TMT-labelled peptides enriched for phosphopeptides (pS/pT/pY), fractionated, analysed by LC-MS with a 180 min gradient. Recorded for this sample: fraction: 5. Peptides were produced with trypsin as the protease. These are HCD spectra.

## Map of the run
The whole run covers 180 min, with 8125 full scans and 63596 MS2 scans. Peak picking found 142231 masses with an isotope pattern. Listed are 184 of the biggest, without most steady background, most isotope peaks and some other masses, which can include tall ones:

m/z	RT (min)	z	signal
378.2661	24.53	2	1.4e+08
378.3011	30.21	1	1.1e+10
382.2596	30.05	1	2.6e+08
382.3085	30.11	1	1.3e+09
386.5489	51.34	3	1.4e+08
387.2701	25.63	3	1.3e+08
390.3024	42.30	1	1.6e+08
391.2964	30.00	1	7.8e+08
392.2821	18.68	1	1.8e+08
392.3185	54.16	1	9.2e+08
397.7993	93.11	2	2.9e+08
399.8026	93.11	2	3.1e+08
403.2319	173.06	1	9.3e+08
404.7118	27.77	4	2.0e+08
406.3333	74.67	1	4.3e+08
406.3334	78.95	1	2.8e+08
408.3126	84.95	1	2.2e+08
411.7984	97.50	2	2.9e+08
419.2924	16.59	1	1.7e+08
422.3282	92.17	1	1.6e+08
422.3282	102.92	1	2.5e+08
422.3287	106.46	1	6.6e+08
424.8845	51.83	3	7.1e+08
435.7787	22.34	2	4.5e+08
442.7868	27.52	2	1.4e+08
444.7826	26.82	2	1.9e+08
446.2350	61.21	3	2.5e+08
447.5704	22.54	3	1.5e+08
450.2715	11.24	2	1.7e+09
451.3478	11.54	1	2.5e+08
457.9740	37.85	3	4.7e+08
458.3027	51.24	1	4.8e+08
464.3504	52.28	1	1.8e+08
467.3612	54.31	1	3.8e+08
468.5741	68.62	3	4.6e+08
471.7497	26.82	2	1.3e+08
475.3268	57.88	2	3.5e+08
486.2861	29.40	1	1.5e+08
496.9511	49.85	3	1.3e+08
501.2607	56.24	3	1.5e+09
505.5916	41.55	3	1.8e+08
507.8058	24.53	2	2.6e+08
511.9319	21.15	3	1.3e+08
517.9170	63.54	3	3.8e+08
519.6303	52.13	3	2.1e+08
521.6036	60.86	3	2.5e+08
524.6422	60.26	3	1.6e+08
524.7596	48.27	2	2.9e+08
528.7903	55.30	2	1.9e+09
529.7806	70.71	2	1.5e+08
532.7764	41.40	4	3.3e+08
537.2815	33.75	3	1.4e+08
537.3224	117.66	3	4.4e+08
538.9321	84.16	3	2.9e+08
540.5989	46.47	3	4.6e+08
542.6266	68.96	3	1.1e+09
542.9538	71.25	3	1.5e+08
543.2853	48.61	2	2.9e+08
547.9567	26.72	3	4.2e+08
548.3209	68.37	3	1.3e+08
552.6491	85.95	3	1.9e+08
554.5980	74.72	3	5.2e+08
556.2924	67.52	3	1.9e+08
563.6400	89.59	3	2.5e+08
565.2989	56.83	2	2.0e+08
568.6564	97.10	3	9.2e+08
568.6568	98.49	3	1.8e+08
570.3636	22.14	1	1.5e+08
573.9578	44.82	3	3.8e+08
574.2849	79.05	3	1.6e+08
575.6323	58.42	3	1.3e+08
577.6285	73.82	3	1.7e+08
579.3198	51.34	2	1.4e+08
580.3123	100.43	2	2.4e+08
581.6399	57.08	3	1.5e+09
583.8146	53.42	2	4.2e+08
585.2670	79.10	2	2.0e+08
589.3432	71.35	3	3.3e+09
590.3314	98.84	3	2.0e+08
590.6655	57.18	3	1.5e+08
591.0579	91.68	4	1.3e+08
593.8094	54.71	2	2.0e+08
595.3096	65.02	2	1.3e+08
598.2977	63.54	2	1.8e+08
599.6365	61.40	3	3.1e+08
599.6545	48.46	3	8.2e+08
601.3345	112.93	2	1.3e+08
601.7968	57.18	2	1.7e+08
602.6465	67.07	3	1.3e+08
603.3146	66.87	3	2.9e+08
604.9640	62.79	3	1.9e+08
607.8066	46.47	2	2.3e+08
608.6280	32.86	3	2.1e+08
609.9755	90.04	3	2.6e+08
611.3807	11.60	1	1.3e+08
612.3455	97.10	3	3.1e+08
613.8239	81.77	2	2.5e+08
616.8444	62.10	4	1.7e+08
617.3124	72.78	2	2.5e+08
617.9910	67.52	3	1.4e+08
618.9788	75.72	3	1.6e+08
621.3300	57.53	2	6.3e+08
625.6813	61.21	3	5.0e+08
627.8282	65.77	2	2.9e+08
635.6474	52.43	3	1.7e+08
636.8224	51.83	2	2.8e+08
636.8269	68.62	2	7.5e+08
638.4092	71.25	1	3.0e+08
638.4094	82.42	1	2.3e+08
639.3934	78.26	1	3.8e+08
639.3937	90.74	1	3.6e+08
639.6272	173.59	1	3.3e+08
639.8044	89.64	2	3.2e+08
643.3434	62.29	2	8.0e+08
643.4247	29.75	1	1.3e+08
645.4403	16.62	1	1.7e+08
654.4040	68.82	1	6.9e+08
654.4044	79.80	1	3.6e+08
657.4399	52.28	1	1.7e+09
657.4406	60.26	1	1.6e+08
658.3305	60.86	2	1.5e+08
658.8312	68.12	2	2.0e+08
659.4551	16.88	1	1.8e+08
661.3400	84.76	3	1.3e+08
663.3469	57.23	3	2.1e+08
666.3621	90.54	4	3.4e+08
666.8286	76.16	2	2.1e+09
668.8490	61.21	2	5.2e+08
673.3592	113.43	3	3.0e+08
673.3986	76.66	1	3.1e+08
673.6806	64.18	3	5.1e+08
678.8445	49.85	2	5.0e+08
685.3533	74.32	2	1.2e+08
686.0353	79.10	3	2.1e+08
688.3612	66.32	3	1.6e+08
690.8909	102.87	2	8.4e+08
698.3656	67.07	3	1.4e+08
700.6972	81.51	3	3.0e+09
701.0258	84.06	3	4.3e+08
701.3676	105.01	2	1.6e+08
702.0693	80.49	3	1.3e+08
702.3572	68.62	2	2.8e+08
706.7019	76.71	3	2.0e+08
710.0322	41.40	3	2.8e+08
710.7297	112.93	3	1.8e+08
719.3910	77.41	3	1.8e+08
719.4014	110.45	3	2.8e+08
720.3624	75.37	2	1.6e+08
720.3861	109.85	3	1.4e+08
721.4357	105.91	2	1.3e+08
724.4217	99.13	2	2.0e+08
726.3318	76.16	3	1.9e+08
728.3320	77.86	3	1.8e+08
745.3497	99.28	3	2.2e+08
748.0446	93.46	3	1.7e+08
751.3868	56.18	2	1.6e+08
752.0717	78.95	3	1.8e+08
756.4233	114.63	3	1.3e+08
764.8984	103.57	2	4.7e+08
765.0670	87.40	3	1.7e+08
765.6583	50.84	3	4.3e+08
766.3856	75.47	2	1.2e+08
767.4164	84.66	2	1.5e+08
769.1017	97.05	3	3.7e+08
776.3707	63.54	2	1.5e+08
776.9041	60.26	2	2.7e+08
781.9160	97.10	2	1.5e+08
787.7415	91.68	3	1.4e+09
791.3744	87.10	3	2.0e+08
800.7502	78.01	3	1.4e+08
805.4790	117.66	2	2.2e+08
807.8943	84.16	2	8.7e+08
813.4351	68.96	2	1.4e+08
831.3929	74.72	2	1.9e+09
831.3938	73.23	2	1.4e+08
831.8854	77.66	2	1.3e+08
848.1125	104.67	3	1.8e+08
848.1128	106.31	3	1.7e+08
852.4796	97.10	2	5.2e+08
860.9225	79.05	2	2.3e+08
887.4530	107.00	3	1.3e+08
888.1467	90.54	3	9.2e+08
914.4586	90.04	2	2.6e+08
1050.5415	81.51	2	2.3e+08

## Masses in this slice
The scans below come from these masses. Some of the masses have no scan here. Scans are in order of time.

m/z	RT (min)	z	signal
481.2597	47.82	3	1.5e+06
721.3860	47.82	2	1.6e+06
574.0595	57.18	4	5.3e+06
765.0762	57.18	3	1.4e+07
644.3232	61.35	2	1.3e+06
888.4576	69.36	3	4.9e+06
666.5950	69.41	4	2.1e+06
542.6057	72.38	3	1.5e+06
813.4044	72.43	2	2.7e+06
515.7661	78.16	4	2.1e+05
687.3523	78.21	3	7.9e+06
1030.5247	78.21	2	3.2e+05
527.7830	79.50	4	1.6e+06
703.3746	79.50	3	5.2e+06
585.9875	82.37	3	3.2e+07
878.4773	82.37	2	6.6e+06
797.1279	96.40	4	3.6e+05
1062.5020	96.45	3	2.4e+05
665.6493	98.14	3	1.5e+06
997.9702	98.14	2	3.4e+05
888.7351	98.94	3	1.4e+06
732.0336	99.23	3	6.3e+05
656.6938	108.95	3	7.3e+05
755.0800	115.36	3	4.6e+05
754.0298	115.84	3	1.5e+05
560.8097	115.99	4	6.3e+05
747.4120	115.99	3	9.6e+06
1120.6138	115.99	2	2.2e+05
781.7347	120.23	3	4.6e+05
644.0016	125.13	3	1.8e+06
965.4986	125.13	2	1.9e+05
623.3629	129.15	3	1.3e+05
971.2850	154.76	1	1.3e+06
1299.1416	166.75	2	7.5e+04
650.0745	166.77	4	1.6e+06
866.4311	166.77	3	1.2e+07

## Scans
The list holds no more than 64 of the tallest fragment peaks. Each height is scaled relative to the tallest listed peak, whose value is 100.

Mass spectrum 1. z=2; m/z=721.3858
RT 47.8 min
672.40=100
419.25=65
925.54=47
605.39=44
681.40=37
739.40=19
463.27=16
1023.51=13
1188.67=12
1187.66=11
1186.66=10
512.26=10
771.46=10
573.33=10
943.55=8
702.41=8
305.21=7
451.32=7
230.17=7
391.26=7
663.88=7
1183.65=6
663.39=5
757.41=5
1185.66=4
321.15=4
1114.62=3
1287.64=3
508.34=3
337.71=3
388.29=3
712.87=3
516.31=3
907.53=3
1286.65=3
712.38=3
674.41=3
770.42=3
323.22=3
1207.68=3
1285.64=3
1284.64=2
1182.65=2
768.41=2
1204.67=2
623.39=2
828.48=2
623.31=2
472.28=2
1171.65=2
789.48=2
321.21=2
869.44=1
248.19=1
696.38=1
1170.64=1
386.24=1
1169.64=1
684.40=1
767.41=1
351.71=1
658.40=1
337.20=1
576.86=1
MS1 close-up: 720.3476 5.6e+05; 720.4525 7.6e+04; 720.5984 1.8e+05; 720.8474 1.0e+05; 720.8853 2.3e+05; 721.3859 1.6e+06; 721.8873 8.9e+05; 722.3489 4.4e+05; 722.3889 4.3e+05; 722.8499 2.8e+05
Leading candidate: (tmtpro)-NPGPS(ph)PGK(tmtpro) (confidence 99%)
Ion assignments:
305.21: tag ion
337.71: y4-H3PO4^2
386.24: y5-H3PO4^2
391.26: a1
419.25: b1
451.32: y1
463.27: y7-H3PO4^2
508.34: y2
512.26: y7^2
516.31: b2
573.33: b3
605.39: y3
672.40: precursor-H3PO4^2
674.41: y4-H3PO4
712.38: precursor-H2O^2
712.87: precursor-NH3^2
739.40: b5-H3PO4
771.46: y5-H3PO4
828.48: y6-H3PO4
869.44: y5
925.54: y7-H3PO4
1023.51: y7

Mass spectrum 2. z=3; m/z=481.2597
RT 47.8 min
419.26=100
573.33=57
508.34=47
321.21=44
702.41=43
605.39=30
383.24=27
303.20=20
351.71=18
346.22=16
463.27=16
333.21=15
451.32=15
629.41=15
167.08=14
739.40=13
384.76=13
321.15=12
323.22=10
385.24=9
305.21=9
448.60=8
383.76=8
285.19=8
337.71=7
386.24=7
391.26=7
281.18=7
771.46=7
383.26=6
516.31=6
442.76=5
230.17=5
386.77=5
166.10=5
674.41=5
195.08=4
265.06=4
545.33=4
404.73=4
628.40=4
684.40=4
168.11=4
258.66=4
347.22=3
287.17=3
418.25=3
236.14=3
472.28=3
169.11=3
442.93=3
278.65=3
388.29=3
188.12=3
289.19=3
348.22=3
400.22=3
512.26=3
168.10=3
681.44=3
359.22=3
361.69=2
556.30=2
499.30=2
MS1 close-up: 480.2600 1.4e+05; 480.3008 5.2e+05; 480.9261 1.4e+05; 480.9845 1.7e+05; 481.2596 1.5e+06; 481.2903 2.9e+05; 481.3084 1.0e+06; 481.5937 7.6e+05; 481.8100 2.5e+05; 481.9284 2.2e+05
The same neutral mass as scan 1, in a different charge state and at about the same time. Recurring here: that scan's b1, b2, b3, y1, y2, y3 and y7^2.
Leading candidate: (tmtpro)-NPGPS(ph)PGK(tmtpro) (confidence 99%)
Ion assignments:
265.06: internal PS(ph)
303.20: y3^2
305.21: tag ion
337.71: y4-H3PO4^2
386.24: y5-H3PO4^2
391.26: a1
419.26: b1
448.60: precursor-H3PO4^3
451.32: y1
463.27: y7-H3PO4^2
508.34: y2
512.26: y7^2
516.31: b2
545.33: a3
556.30: b3-NH3
573.33: b3
605.39: y3
674.41: y4-H3PO4
739.40: b5-H3PO4
771.46: y5-H3PO4

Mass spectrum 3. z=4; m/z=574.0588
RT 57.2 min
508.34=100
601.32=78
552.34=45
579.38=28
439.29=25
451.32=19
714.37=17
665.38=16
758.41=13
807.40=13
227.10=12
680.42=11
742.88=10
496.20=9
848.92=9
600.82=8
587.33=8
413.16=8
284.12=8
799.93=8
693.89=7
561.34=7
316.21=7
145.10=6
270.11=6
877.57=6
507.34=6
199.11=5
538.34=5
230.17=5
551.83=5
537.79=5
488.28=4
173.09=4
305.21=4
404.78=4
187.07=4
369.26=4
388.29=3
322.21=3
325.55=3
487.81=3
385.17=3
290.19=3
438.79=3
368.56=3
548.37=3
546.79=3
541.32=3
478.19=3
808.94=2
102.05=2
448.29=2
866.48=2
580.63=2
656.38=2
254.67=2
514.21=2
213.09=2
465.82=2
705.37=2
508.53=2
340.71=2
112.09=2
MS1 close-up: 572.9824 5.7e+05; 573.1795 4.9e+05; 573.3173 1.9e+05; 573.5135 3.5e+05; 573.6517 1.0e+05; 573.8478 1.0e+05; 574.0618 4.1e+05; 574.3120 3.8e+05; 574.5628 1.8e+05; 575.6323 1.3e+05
Leading candidate: (tmtpro)-K(tmtpro)AS(ph)PEPEGETAGK(tmtpro) (confidence 99%)
Ion assignments:
102.05: imm(E)
145.10: internal TA-CO
173.09: internal TA
187.07: internal EG
199.11: internal PE-CO
227.10: internal PE
254.67: y2^2
284.12: internal PEG
290.19: y3^2
305.21: tag ion
340.71: y4^2
369.26: b1^2
404.78: b2^2
413.16: internal EPEG
439.29: b3-H3PO4^2
451.32: y1
487.81: b4-H3PO4^2
488.28: b3^2
508.34: y2
514.21: internal PEGET
537.79: y8-H2O^2
546.79: y8^2
552.34: b5-H3PO4^2
579.38: y3
601.32: b5^2
665.38: b7-H3PO4^2
680.42: y4
693.89: b8-H3PO4^2
705.37: b7-H2O^2
714.37: b7^2
742.88: b8^2
758.41: b9-H3PO4^2
807.40: b9^2
808.94: b10-H3PO4^2
848.92: b10-H2O^2
866.48: y6
877.57: b3-H3PO4

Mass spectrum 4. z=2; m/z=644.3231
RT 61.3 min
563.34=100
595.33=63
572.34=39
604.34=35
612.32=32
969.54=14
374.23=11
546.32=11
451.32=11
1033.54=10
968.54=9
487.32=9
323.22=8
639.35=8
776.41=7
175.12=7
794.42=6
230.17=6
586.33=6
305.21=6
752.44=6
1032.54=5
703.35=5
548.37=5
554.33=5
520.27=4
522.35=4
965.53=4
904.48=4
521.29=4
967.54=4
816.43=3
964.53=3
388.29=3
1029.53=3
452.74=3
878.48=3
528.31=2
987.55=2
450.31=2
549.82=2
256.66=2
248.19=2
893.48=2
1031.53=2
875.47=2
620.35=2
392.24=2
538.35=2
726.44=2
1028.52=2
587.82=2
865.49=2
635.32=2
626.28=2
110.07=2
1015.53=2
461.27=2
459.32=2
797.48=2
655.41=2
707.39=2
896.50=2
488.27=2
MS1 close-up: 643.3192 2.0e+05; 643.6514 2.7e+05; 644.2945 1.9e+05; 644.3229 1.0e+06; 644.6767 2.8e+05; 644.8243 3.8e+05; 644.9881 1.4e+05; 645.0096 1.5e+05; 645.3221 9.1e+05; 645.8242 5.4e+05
Leading candidate: (tmtpro)-S(ph)LPAAAM(ox)AR (confidence 90%)
Ion assignments:
175.12: y1
305.21: tag ion
487.32: b2-H3PO4
595.33: precursor-H3PO4^2
612.32: precursor-CH4SO^2
635.32: precursor-H2O^2
639.35: y7-CH4SO
655.41: b4-H3PO4
703.35: y7
726.44: b5-H3PO4
752.44: y8-CH4SO
797.48: b6-H3PO4
816.43: y8

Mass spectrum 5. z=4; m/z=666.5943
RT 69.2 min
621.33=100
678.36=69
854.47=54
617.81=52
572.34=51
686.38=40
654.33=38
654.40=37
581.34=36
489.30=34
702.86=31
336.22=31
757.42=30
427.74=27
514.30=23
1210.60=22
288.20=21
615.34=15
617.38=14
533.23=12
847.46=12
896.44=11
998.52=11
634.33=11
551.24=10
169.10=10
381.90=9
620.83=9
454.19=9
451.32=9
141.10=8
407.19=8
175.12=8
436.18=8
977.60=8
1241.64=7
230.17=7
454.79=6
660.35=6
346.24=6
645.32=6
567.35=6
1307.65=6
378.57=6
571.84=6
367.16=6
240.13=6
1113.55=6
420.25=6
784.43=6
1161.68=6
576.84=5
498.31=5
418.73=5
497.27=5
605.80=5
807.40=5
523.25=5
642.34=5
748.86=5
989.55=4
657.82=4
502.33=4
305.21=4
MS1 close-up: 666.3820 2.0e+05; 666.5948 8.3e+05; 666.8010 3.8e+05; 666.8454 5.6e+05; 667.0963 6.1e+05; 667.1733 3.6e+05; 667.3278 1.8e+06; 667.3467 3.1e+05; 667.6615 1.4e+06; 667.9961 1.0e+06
Leading candidate: (tmtpro)-GNK(tmtpro)S(ph)PSPPPDGSPAATPEIR (confidence 90%) / (tmtpro)-GNK(tmtpro)SPS(ph)PPPDGSPAATPEIR (confidence 10%)
Localization is not certain.
Ion assignments for the first candidate:
141.10: internal PA-CO
169.10: internal PA
175.12: y1
240.13: internal PAA
288.20: y2
305.21: tag ion
367.16: internal PPDG
407.19: internal PPPD
418.73: y8-H2O^2
427.74: y8^2
454.19: internal PPDGS
454.79: b3^2
489.30: b4-H3PO4^2
497.27: y4-NH3
514.30: y4
551.24: internal PPPDGS
581.34: b6-H3PO4^2
605.80: y12^2
615.34: y5
621.33: b6-H2O^2
645.32: y13-H2O^2
654.33: y13^2
686.38: y6
702.86: y14^2
757.42: y7
784.43: b10-H3PO4^2
854.47: y8
896.44: b12-H2O^2
977.60: b4-H3PO4
998.52: y10
1113.55: y11
1161.68: b6-H3PO4
1210.60: y12
1241.64: b6-H2O
1307.65: y13

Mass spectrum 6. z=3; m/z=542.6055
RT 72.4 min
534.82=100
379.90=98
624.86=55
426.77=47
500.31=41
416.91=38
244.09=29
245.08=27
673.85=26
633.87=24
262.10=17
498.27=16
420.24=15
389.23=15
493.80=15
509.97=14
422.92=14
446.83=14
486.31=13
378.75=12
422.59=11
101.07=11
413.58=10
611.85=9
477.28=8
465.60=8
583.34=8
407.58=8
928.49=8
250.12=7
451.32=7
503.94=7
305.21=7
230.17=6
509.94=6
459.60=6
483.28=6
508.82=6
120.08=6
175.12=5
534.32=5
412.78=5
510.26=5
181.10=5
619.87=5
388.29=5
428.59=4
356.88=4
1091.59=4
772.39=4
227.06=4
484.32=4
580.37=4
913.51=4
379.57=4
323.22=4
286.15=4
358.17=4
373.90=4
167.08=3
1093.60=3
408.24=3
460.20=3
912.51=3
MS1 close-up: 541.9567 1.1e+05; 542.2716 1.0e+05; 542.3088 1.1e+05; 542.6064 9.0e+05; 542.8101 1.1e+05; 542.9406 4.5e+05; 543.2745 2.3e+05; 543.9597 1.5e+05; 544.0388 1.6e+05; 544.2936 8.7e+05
Leading candidate: (tmtpro)-DK(tmtpro)FS(ph)PTQD (confidence 99%)
Ion assignments:
101.07: imm(Q)
120.08: imm(F)
244.09: y2-H2O
245.08: y2-NH3
262.10: y2
305.21: tag ion
420.24: b1
426.77: b2^2
460.20: y4
500.31: b3^2
534.82: b4-H3PO4^2
583.34: b5-H3PO4^2
633.87: b6-H3PO4^2
673.85: b6-H2O^2

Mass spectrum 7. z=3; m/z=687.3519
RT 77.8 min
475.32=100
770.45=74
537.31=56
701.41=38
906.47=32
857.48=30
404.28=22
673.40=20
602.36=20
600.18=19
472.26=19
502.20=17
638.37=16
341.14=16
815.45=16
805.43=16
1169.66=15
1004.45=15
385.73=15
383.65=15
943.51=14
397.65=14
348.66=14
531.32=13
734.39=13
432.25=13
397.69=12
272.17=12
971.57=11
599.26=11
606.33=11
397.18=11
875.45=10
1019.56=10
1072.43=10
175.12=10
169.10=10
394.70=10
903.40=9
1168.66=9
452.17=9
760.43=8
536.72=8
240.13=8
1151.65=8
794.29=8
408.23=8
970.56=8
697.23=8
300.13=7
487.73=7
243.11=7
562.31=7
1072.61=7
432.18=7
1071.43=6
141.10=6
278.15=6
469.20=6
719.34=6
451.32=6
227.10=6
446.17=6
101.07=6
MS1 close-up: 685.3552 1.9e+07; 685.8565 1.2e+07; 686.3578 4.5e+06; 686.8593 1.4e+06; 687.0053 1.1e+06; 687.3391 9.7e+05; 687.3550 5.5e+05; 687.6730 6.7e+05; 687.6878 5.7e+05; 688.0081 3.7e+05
Leading candidate: (tmtpro)-VAPENQLTAQS(ph)PPAPR (confidence 99%)
Ion assignments:
101.07: imm(Q)
175.12: y1
272.17: y2
341.14: internal PEN
404.28: b1
469.20: internal PENQ
475.32: b2
537.31: y5
606.33: y6-H3PO4
701.41: b4
734.39: y7-H3PO4
805.43: y8-H3PO4
815.45: b5
903.40: y8
906.47: y9-H3PO4
943.51: b6
1004.45: y9
1019.56: y10-H3PO4

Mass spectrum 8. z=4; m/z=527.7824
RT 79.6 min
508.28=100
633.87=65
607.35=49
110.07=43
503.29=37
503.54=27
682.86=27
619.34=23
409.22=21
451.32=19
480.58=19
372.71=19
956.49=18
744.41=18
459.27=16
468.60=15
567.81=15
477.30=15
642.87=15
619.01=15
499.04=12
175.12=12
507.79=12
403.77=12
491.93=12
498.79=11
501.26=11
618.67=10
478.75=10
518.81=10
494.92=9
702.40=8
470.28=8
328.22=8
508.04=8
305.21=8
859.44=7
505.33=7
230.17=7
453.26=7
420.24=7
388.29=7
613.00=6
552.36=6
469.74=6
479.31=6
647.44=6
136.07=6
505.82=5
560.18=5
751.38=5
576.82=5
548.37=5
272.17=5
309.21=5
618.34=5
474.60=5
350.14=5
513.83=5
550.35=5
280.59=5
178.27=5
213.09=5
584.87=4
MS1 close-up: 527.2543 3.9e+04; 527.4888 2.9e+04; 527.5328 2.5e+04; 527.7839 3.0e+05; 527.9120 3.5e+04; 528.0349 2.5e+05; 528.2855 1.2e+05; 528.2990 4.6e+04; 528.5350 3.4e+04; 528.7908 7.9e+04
Leading candidate: (tmtpro)-K(tmtpro)S(ph)FTPDHVVYAR (confidence 95%)
Ion assignments:
110.07: imm(H)
136.07: imm(Y)
175.12: y1
213.09: internal PD
305.21: tag ion
350.14: internal PDH
372.71: y6^2
403.77: b2-H3PO4^2
409.22: y3
469.74: y8-H2O^2
477.30: b3-H3PO4^2
478.75: y8^2
501.26: b7^3
503.29: precursor-H3PO4^4
503.54: precursor-H3PO4^4 isotope
508.28: y4
567.81: b4-H2O^2
576.82: b4^2
607.35: y5
633.87: b6-H3PO4^2
682.86: b6^2
702.40: b7-H3PO4^2
744.41: y6
751.38: b7^2
859.44: y7
956.49: y8

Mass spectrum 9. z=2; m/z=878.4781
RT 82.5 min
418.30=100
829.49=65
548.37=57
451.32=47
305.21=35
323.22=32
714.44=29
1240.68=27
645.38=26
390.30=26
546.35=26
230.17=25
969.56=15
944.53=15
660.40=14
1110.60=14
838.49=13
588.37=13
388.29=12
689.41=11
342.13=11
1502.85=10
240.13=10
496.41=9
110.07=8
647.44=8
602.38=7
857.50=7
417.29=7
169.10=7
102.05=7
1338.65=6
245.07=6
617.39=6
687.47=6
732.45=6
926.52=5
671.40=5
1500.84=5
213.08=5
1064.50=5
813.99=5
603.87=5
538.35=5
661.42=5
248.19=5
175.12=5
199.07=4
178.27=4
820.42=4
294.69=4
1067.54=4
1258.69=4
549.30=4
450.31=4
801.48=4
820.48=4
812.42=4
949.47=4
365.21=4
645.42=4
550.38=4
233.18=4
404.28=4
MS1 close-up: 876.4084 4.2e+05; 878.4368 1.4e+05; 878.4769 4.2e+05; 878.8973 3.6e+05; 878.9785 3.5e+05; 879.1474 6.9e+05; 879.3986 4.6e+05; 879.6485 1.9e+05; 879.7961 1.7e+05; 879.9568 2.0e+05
Leading candidate: (tmtpro)-LPSSPASPS(ph)PK(tmtpro) (confidence 99%)
Ion assignments:
169.10: internal PA
305.21: tag ion
390.30: a1
418.30: b1
451.32: y1
548.37: y2
602.38: b3
617.39: y3-H3PO4
661.42: a4
671.40: b4-H2O
689.41: b4
714.44: y4-H3PO4
801.48: y5-H3PO4
812.42: y4
829.49: precursor-H3PO4^2
857.50: b6
926.52: b7-H2O
944.53: b7
969.56: y7-H3PO4
1067.54: y7
1110.60: b9-H3PO4
1240.68: y10-H3PO4
1338.65: y10

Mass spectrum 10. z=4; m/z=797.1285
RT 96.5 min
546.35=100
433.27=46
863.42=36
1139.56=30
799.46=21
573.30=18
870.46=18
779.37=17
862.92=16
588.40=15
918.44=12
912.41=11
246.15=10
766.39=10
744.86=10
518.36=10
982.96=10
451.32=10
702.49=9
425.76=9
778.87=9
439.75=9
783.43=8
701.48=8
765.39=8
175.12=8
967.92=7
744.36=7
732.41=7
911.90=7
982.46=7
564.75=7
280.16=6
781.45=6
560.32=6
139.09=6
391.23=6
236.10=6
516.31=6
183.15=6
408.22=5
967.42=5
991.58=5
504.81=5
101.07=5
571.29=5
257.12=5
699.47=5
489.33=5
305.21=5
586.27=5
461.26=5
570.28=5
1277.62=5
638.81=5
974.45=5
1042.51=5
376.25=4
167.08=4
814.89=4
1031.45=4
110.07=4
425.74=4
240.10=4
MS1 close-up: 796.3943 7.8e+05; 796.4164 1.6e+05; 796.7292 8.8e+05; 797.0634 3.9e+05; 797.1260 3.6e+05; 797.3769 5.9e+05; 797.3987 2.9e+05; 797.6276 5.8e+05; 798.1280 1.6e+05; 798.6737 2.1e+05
Leading candidate: (tmtpro)-QIPSS(ph)PLQQPAS(ph)PNHPGDSPLPTEAR (confidence 80%) / (tmtpro)-QIPS(ph)SPLQQPAS(ph)PNHPGDSPLPTEAR (confidence 15%)
Localization is not certain.
Ion assignments for the first candidate:
101.07: imm(Q)
110.07: imm(H)
175.12: y1
246.15: y2
257.12: internal QQ
305.21: tag ion
433.27: b1
518.36: a2
546.35: b2
570.28: y11^2
573.30: y5
638.81: y12^2
744.36: y14^2
744.86: y14^2 isotope
778.87: y15-H3PO4^2
783.43: y7
799.46: b5-H3PO4
862.92: y17-H3PO4^2
870.46: y8
911.90: y17^2
912.41: y17^2 isotope
967.42: y18-NH3^2
967.92: y18-NH3^2 isotope
1031.45: y19-NH3^2
1042.51: y10
1139.56: y11

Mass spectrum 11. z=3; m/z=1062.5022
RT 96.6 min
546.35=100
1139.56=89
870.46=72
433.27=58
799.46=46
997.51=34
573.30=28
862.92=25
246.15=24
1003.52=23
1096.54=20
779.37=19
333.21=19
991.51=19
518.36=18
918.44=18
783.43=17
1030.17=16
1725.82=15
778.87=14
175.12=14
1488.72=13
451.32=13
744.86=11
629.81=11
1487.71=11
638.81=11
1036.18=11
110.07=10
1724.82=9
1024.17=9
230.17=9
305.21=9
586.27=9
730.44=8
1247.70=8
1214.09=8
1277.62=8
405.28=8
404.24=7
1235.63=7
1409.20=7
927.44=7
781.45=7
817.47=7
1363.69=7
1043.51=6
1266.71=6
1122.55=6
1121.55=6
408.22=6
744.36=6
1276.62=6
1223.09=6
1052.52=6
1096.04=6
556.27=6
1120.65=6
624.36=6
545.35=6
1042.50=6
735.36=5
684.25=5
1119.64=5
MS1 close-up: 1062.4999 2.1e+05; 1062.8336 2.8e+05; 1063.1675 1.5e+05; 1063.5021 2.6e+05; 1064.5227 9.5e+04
Leading candidate: (tmtpro)-QIPSS(ph)PLQQPAS(ph)PNHPGDSPLPTEAR (confidence 95%)
Ion assignments:
110.07: imm(H)
175.12: y1
246.15: y2
305.21: tag ion
405.28: a1
433.27: b1
518.36: a2
546.35: b2
556.27: y5-NH3
573.30: y5
629.81: y12-H2O^2
638.81: y12^2
684.25: internal PAS(ph)PNH
730.44: b4
735.36: y14-H2O^2
744.36: y14^2
778.87: y15-H3PO4^2
779.37: y15-H3PO4^2 isotope
783.43: y7
799.46: b5-H3PO4
862.92: y17-H3PO4^2
870.46: y8
1042.50: y10
1043.51: y10 isotope
1096.04: y21-H3PO4^2
1121.55: y11-H2O
1122.55: y11-H2O isotope
1139.56: y11
1235.63: b8
1276.62: y12
1277.62: y12 isotope
1363.69: b9
1487.71: y14
1488.72: y14 isotope
1724.82: y17-H3PO4
1725.82: y17-H3PO4 isotope

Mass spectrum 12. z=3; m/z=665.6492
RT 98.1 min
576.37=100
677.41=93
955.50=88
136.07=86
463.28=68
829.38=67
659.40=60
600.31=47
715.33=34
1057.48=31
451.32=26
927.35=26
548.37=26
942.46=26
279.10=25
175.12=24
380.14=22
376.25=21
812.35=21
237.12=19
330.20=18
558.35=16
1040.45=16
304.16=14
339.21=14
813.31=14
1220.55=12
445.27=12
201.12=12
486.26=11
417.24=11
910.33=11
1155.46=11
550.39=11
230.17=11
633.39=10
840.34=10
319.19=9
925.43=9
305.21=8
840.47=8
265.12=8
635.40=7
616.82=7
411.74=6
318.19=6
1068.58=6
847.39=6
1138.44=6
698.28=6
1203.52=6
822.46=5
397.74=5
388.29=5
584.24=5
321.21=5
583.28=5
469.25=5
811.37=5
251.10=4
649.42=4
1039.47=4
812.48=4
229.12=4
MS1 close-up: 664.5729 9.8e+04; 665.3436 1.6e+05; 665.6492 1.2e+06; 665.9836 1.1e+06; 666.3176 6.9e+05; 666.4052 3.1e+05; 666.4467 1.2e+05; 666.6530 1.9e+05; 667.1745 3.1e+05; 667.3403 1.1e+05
Leading candidate: (tmtpro)-ASITYDLNDNS(ph)LER (confidence 99%)
Ion assignments:
136.07: imm(Y)
175.12: y1
201.12: internal SI
229.12: internal DL
237.12: internal TY-CO
251.10: internal YD-CO
265.12: internal TY
279.10: internal YD
304.16: y2
305.21: tag ion
376.25: b1
380.14: internal TYD
417.24: y3
445.27: b2-H2O
463.28: b2
486.26: y4-H3PO4
548.37: a3
558.35: b3-H2O
576.37: b3
584.24: y4
600.31: y5-H3PO4
649.42: a4
659.40: b4-H2O
677.41: b4
698.28: y5
715.33: y6-H3PO4
812.48: a5
813.31: y6
822.46: b5-H2O
829.38: y7-H3PO4
840.47: b5
910.33: y7-NH3
927.35: y7
942.46: y8-H3PO4
955.50: b6
1057.48: y9-H3PO4
1068.58: b7
1138.44: y9-NH3
1155.46: y9
1220.55: y10-H3PO4

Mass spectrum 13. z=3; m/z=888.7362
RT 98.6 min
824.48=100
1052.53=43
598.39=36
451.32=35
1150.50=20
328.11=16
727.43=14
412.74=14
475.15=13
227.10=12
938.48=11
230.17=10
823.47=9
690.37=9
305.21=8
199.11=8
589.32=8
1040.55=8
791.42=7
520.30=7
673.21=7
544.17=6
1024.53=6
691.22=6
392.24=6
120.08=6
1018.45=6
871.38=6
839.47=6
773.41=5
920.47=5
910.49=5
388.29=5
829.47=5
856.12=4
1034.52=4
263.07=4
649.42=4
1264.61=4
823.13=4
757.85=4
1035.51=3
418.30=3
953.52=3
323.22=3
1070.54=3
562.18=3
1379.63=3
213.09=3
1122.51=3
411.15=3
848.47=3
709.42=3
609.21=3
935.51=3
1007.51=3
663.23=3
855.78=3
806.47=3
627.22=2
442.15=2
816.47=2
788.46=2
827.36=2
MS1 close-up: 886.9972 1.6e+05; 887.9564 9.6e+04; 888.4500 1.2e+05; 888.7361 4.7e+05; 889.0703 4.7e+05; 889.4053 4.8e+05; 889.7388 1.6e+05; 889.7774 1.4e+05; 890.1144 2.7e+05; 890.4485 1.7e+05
Leading candidate: (tmtpro)-SQS(ph)TTFNPDDM(ox)SEPEFK(tmtpro) (confidence 85%) / (tmtpro)-SQST(ph)TFNPDDM(ox)SEPEFK(tmtpro) (confidence 10%)
Localization is not certain.
Ion assignments for the first candidate:
120.08: imm(F)
199.11: internal EP-CO
213.09: internal PD
227.10: internal EP
263.07: internal DM(ox)
305.21: tag ion
328.11: internal PDD
392.24: b1
412.74: y4^2
442.15: internal NPDD
451.32: y1
475.15: internal PDDM(ox)
520.30: b2
562.18: internal PDDM(ox)S
589.32: b3-H3PO4
598.39: y2
690.37: b4-H3PO4
691.22: internal PDDM(ox)SE
709.42: y3-H2O
727.43: y3
757.85: y10^2
791.42: b5-H3PO4
806.47: y4-H2O
824.48: y4
871.38: b5-H2O
935.51: y5-H2O
938.48: b6-H3PO4
953.52: y5
1018.45: b6-H2O
1040.55: y6
1052.53: b7-H3PO4
1122.51: a7
1150.50: b7
1264.61: b9-H3PO4
1379.63: b10-H3PO4

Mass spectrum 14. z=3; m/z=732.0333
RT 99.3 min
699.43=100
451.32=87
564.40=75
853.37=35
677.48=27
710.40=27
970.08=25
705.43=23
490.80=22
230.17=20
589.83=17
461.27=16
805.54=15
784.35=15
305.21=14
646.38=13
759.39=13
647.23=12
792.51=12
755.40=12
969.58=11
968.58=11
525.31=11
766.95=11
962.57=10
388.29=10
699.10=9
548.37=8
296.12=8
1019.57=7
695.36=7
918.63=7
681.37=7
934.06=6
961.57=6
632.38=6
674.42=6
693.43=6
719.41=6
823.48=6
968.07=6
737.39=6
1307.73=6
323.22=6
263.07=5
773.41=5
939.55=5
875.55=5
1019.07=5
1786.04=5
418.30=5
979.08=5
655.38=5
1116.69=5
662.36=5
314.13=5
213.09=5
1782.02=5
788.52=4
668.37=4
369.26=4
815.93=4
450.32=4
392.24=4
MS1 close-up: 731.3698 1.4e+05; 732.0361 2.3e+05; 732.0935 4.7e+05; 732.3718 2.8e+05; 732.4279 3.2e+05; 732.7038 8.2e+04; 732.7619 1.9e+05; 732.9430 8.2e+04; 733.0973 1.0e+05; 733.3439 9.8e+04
Leading candidate: (tmtpro)-SS(ph)PQSPDTAM(ox)DLLK(tmtpro) (confidence 98%)
Ion assignments:
296.12: internal PDT-H2O
305.21: tag ion
314.13: internal PDT
392.24: b1
451.32: y1
461.27: b2-H3PO4
564.40: y2
647.23: internal PDTAM(ox)D
662.36: y9^2
677.48: y3
773.41: b5-H3PO4
784.35: b4
792.51: y4
853.37: b5-H2O
875.55: y5-CH4SO
939.55: y5

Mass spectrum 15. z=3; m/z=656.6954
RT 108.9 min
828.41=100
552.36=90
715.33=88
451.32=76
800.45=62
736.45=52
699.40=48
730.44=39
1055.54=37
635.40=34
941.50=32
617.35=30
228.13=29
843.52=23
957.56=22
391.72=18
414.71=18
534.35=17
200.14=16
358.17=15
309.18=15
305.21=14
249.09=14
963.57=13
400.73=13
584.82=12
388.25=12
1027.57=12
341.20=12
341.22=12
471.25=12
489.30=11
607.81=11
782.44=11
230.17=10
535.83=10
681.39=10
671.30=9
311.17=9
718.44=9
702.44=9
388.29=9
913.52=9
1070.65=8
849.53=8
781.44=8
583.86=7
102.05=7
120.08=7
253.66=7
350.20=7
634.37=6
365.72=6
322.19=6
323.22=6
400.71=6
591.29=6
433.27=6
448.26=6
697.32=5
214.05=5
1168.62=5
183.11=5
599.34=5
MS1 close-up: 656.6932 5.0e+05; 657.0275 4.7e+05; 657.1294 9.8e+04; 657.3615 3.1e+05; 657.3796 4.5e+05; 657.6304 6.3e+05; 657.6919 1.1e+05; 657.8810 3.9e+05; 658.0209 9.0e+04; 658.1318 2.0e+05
Leading candidate: (tmtpro)-T(ph)TQIINITM(ox)TK(tmtpro) (confidence 98%)
Ion assignments:
200.14: internal IN-CO
228.13: internal IN
249.09: internal TM(ox)
305.21: tag ion
341.20: y3-H2O^2
341.22: internal IIN
350.20: y3^2
391.72: y4-H2O^2
400.73: y4^2
448.26: y5-H2O^2
451.32: y1
489.30: b2-H3PO4
534.35: y2-H2O
552.36: y2
617.35: b3-H3PO4
635.40: y3-CH4SO
681.39: y3-H2O
697.32: b3-H2O
699.40: y3
715.33: b3
730.44: b4-H3PO4
736.45: y4-CH4SO
782.44: y4-H2O
800.45: y4
828.41: b4
843.52: b5-H3PO4
849.53: y5-CH4SO
913.52: y5
941.50: b5
957.56: b6-H3PO4
963.57: y6-CH4SO
1027.57: y6
1055.54: b6
1070.65: b7-H3PO4
1168.62: b7

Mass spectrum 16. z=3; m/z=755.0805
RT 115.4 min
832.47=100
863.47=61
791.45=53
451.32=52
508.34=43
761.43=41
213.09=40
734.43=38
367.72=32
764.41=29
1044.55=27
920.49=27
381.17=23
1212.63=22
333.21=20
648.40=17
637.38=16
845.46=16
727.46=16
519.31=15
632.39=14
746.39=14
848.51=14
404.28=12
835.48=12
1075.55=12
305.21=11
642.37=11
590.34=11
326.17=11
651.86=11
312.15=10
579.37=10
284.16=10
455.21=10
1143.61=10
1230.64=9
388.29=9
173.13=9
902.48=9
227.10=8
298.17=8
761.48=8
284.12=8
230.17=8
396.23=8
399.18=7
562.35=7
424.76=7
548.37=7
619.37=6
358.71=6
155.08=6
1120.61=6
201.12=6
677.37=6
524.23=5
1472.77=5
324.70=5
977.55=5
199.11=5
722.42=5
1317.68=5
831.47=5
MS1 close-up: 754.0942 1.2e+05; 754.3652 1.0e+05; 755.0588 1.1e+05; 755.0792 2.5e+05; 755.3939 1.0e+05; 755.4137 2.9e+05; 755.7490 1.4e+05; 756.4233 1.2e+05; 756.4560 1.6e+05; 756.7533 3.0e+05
Leading candidate: (tmtpro)-VDIEAPDVSIEGPEGK(tmtpro) (confidence 75%) / (tmtpro)-VDIEAPDVSLEGPEGK(tmtpro) (confidence 20%)
Leucine and isoleucine cannot be told apart here.
Ion assignments for the first candidate:
155.08: internal GP
173.13: internal SI-CO
199.11: internal PE-CO
201.12: internal SI
213.09: internal PD
227.10: internal PE
284.12: internal APD
305.21: tag ion
312.15: internal PDV
358.71: y4-H2O^2
367.72: y4^2
396.23: y5^2
399.18: internal PDVS
404.28: b1
451.32: y1
508.34: y2
519.31: b2
619.37: y3-H2O
632.39: b3
637.38: y3
734.43: y4
761.43: b4
791.45: y5
832.47: b5
902.48: y6-H2O
920.49: y6
1044.55: b7
1120.61: y8
1143.61: b8
1212.63: b9-H2O
1230.64: b9
1317.68: y10-NH3
1472.77: b11

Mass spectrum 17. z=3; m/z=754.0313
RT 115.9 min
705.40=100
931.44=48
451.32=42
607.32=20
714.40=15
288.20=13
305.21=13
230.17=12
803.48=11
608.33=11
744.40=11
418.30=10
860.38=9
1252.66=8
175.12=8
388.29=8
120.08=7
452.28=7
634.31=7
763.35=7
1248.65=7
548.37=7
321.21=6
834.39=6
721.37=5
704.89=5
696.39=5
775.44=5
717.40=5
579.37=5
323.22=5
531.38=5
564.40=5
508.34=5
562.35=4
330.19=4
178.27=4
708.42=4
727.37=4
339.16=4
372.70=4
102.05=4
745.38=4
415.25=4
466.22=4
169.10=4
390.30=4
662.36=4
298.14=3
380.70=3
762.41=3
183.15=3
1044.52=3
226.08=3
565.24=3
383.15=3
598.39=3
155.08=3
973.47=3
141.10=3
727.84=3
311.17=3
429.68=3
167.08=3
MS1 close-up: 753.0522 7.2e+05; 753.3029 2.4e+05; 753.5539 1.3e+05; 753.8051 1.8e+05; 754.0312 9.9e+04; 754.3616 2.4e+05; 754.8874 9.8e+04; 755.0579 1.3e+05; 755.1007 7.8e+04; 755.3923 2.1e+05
Leading candidate: (tmtpro)-FSS(ph)PGLENLPAEGSSDLR (confidence 80%) / (tmtpro)-FS(ph)SPGLENLPAEGSSDLR (confidence 15%)
Localization is not certain.
Ion assignments for the first candidate:
102.05: imm(E)
120.08: imm(F)
141.10: internal PA-CO
155.08: internal PG
169.10: internal PA
175.12: y1
288.20: y2
298.14: internal PAE
305.21: tag ion
452.28: b1
466.22: y9^2
608.33: b3-H3PO4
634.31: y6
721.37: precursor-H3PO4^3
762.41: b5-H3PO4
763.35: y7
834.39: y8
860.38: b5
931.44: y9
973.47: b6
1044.52: y10

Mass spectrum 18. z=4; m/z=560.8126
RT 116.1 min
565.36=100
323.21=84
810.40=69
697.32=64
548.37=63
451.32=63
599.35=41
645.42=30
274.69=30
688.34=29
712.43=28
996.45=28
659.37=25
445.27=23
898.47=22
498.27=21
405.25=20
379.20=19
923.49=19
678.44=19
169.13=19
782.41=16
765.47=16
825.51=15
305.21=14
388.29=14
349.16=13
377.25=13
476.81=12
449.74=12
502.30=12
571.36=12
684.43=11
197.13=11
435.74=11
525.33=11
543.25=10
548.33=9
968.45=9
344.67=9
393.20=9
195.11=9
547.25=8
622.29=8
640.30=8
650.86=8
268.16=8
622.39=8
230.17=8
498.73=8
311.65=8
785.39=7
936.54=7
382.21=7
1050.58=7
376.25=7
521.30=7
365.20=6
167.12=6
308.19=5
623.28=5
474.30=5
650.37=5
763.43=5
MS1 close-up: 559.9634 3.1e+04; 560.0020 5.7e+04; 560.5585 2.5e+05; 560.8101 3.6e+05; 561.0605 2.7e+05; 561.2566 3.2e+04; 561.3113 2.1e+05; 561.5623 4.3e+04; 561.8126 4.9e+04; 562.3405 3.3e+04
Leading candidate: (tmtpro)-AS(ph)PGLLPVANGNSLNK(tmtpro) (confidence 99%)
Ion assignments:
169.13: internal PV-CO
197.13: internal PV
268.16: internal PGL
305.21: tag ion
376.25: b1
382.21: internal PVAN
445.27: b2-H3PO4
451.32: y1
543.25: b2
548.33: y2-NH3
565.36: y2
599.35: b4-H3PO4
622.29: b3-H2O
640.30: b3
650.37: y10-H2O^2
650.86: y10-NH3^2
659.37: y10^2
678.44: y3
697.32: b4
712.43: b5-H3PO4
765.47: y4
782.41: a5
810.40: b5
825.51: b6-H3PO4
923.49: b6
936.54: y6
1050.58: y7

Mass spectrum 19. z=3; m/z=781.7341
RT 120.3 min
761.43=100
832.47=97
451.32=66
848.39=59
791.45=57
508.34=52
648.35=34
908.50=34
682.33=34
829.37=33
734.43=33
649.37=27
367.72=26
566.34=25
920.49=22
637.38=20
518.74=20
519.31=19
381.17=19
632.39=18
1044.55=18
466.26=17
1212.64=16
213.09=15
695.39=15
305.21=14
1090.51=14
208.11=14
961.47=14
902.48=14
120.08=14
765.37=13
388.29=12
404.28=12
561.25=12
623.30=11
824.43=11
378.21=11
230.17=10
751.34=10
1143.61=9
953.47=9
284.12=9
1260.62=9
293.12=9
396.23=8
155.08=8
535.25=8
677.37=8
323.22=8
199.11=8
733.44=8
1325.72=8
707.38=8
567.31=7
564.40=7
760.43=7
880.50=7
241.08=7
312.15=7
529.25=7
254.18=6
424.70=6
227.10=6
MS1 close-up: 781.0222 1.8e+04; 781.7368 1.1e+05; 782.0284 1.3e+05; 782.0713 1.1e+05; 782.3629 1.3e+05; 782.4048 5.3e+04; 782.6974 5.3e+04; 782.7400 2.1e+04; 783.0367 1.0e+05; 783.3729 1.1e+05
Leading candidate: (tmtpro)-VDIEAPDVS(ph)IEGPEGK(tmtpro) (confidence 70%) / (tmtpro)-VDIEAPDVS(ph)LEGPEGK(tmtpro) (confidence 25%)
Leucine and isoleucine cannot be told apart here.
Ion assignments for the first candidate:
155.08: internal GP
199.11: internal PE-CO
213.09: internal PD
227.10: internal PE
284.12: internal APD
305.21: tag ion
312.15: internal PDV
367.72: y4^2
396.23: y5^2
404.28: b1
451.32: y1
508.34: y2
519.31: b2
632.39: b3
637.38: y3
707.38: y11-H3PO4^2
733.44: a4
734.43: y4
761.43: b4
791.45: y5
832.47: b5
902.48: y6-H2O
920.49: y6
1044.55: b7
1143.61: b8
1212.64: b9-H3PO4
1325.72: b10-H3PO4

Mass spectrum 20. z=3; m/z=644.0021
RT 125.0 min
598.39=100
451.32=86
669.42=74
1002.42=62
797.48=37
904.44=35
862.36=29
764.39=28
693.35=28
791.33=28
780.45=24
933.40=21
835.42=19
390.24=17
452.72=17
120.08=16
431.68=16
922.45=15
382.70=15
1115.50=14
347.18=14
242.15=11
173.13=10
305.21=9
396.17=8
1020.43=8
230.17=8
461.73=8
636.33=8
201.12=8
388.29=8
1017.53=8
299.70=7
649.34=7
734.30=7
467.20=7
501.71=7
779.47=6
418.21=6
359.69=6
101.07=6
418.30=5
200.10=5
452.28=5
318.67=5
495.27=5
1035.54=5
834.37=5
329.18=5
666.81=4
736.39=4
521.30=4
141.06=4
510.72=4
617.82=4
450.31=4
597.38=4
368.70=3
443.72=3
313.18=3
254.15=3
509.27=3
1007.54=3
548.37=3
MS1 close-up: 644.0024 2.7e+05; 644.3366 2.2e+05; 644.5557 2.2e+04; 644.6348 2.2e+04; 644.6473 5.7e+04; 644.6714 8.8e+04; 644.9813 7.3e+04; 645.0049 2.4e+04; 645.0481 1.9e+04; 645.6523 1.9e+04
Leading candidate: (tmtpro)-FS(ph)DGAASIQAFK(tmtpro) (confidence 98%)
Ion assignments:
101.07: imm(Q)
120.08: imm(F)
173.13: internal SI-CO
200.10: internal QA
201.12: internal SI
242.15: internal IQ
299.70: y2^2
305.21: tag ion
313.18: internal IQA
329.18: internal SIQ
451.32: y1
452.28: b1
521.30: b2-H3PO4
598.39: y2
636.33: b3-H3PO4
669.42: y3
693.35: b4-H3PO4
734.30: b3
764.39: b5-H3PO4
779.47: y4-H2O
780.45: y4-NH3
791.33: b4
797.48: y4
834.37: a5
835.42: b6-H3PO4
862.36: b5
922.45: b7-H3PO4
933.40: b6
1002.42: b7-H2O
1020.43: b7
1035.54: b8-H3PO4
1115.50: b8-H2O

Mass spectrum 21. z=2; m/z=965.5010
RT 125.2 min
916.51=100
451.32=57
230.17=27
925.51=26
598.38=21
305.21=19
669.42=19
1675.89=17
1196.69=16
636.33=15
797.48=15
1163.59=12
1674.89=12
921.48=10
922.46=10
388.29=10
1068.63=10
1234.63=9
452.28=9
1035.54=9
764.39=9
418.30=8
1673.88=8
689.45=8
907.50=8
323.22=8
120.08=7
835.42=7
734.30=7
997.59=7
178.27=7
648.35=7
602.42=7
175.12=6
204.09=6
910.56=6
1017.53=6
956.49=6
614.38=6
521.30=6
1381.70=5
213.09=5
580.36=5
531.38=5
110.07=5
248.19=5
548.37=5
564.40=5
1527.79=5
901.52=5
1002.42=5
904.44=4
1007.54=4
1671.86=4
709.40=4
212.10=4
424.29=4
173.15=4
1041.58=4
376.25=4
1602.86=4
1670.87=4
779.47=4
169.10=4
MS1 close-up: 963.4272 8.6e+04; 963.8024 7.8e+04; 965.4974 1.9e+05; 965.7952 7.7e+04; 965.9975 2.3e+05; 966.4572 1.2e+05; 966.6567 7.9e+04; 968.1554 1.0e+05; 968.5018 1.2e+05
Same neutral mass as scan 20, at another charge and at about the same time. Recurring here: scan 20's b1, b3, y1, y2, y3 and y4.
Leading candidate: (tmtpro)-FS(ph)DGAASIQAFK(tmtpro) (confidence 99%)
Ion assignments:
120.08: imm(F)
305.21: tag ion
424.29: a1
451.32: y1
452.28: b1
521.30: b2-H3PO4
598.38: y2
636.33: b3-H3PO4
669.42: y3
734.30: b3
764.39: b5-H3PO4
779.47: y4-H2O
797.48: y4
835.42: b6-H3PO4
910.56: y5
916.51: precursor-H3PO4^2
922.46: b7-H3PO4
956.49: precursor-H2O^2
997.59: y6
1002.42: b7-H2O
1035.54: b8-H3PO4
1068.63: y7
1163.59: b9-H3PO4
1196.69: y9
1234.63: b10-H3PO4
1381.70: b11-H3PO4

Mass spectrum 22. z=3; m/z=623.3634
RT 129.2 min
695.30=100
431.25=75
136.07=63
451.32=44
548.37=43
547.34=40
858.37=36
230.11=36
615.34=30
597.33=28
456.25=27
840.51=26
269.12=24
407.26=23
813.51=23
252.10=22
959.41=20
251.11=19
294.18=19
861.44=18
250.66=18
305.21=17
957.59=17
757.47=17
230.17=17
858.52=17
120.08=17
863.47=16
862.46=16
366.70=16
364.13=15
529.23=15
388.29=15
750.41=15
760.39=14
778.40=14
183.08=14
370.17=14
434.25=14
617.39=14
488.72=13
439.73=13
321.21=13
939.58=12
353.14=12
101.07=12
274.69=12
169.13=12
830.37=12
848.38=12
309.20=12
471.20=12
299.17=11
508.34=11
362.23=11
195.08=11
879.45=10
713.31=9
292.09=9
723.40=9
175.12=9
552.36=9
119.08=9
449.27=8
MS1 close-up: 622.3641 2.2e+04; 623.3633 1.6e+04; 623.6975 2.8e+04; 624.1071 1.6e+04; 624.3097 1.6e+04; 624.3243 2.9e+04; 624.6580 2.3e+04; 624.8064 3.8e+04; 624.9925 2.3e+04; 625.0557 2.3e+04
Leading candidate: (tmtpro)-ELPLTVPVS(ph)PK(tmtpro) (confidence 99%)
Ion assignments:
274.69: y2^2
305.21: tag ion
309.20: y3-H3PO4^2
364.13: internal PVS(ph)
407.26: y5-H3PO4^2
434.25: b1
451.32: y1
456.25: y5^2
547.34: b2
548.37: y2
617.39: y3-H3PO4
757.47: b4
813.51: y5-H3PO4
840.51: b5-H2O
858.52: b5
939.58: b6-H2O
957.59: b6

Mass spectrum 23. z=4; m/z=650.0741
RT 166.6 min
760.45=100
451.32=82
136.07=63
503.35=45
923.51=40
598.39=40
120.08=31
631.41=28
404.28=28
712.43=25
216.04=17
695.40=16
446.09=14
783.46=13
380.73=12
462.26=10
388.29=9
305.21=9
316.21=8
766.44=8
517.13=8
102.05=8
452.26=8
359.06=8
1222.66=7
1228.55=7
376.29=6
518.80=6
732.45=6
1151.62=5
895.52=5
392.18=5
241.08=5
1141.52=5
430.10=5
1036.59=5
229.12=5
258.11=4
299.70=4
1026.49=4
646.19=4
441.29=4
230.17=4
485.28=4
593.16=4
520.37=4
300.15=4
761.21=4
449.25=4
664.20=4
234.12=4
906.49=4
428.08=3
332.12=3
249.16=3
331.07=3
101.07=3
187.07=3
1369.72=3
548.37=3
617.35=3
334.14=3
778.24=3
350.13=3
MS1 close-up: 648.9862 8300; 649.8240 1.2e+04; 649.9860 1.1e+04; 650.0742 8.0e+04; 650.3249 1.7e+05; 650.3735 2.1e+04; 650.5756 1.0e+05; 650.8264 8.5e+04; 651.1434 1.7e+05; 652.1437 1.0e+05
Leading candidate: (tmtpro)-VVQEYIDAFSDY(ph)ANFK(tmtpro) (confidence 95%)
Ion assignments:
101.07: imm(Q)
102.05: imm(E)
120.08: imm(F)
136.07: imm(Y)
187.07: internal DA
216.04: imm(Y(ph))
229.12: internal ID
258.11: internal QE
299.70: y2^2
300.15: internal IDA
305.21: tag ion
331.07: internal DY(ph)-CO
332.12: internal FSD-H2O
334.14: internal DAF
350.13: internal FSD
359.06: internal DY(ph)
376.29: a1
392.18: internal YID
404.28: b1
428.08: internal SDY(ph)-H2O
430.10: internal DY(ph)A
446.09: internal SDY(ph)
451.32: y1
503.35: b2
517.13: internal SDY(ph)A
593.16: internal FSDY(ph)
598.39: y2
631.41: b3
695.40: y3-NH3
712.43: y3
732.45: a4
760.45: b4
766.44: y4-NH3
783.46: y4
895.52: a5
906.49: b5-NH3
923.51: b5
1026.49: y5
1036.59: b6
1141.52: y6
1151.62: b7
1222.66: b8
1228.55: y7
1369.72: b9

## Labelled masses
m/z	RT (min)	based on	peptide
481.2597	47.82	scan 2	(tmtpro)-NPGPS(ph)PGK(tmtpro)
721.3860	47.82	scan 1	(tmtpro)-NPGPS(ph)PGK(tmtpro)
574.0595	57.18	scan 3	(tmtpro)-K(tmtpro)AS(ph)PEPEGETAGK(tmtpro)
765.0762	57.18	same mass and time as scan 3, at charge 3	(tmtpro)-K(tmtpro)AS(ph)PEPEGETAGK(tmtpro)
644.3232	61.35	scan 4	(tmtpro)-S(ph)LPAAAM(ox)AR
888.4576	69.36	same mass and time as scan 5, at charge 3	(tmtpro)-GNK(tmtpro)S(ph)PSPPPDGSPAATPEIR (site uncertain)
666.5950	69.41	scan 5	(tmtpro)-GNK(tmtpro)S(ph)PSPPPDGSPAATPEIR (site uncertain)
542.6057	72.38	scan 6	(tmtpro)-DK(tmtpro)FS(ph)PTQD
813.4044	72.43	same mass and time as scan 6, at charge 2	(tmtpro)-DK(tmtpro)FS(ph)PTQD
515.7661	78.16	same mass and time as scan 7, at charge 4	(tmtpro)-VAPENQLTAQS(ph)PPAPR
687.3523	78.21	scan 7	(tmtpro)-VAPENQLTAQS(ph)PPAPR
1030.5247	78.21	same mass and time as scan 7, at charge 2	(tmtpro)-VAPENQLTAQS(ph)PPAPR
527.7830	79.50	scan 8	(tmtpro)-K(tmtpro)S(ph)FTPDHVVYAR
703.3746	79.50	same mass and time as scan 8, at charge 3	(tmtpro)-K(tmtpro)S(ph)FTPDHVVYAR
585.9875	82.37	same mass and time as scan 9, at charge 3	(tmtpro)-LPSSPASPS(ph)PK(tmtpro)
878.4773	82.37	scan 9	(tmtpro)-LPSSPASPS(ph)PK(tmtpro)
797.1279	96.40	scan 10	(tmtpro)-QIPSS(ph)PLQQPAS(ph)PNHPGDSPLPTEAR (site uncertain)
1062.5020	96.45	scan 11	(tmtpro)-QIPSS(ph)PLQQPAS(ph)PNHPGDSPLPTEAR
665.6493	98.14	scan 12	(tmtpro)-ASITYDLNDNS(ph)LER
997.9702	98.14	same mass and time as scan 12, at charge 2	(tmtpro)-ASITYDLNDNS(ph)LER
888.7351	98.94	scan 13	(tmtpro)-SQS(ph)TTFNPDDM(ox)SEPEFK(tmtpro) (site uncertain)
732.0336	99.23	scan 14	(tmtpro)-SS(ph)PQSPDTAM(ox)DLLK(tmtpro)
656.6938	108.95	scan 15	(tmtpro)-T(ph)TQIINITM(ox)TK(tmtpro)
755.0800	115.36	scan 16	(tmtpro)-VDIEAPDVSIEGPEGK(tmtpro) (I or L uncertain)
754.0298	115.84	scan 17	(tmtpro)-FSS(ph)PGLENLPAEGSSDLR (site uncertain)
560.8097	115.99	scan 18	(tmtpro)-AS(ph)PGLLPVANGNSLNK(tmtpro)
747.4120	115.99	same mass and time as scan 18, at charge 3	(tmtpro)-AS(ph)PGLLPVANGNSLNK(tmtpro)
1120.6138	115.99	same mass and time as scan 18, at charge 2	(tmtpro)-AS(ph)PGLLPVANGNSLNK(tmtpro)
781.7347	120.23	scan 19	(tmtpro)-VDIEAPDVS(ph)IEGPEGK(tmtpro) (I or L uncertain)
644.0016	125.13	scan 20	(tmtpro)-FS(ph)DGAASIQAFK(tmtpro)
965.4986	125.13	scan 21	(tmtpro)-FS(ph)DGAASIQAFK(tmtpro)
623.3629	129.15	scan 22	(tmtpro)-ELPLTVPVS(ph)PK(tmtpro)
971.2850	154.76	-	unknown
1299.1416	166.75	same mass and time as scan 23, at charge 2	(tmtpro)-VVQEYIDAFSDY(ph)ANFK(tmtpro)
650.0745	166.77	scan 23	(tmtpro)-VVQEYIDAFSDY(ph)ANFK(tmtpro)
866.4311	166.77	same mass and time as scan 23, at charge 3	(tmtpro)-VVQEYIDAFSDY(ph)ANFK(tmtpro)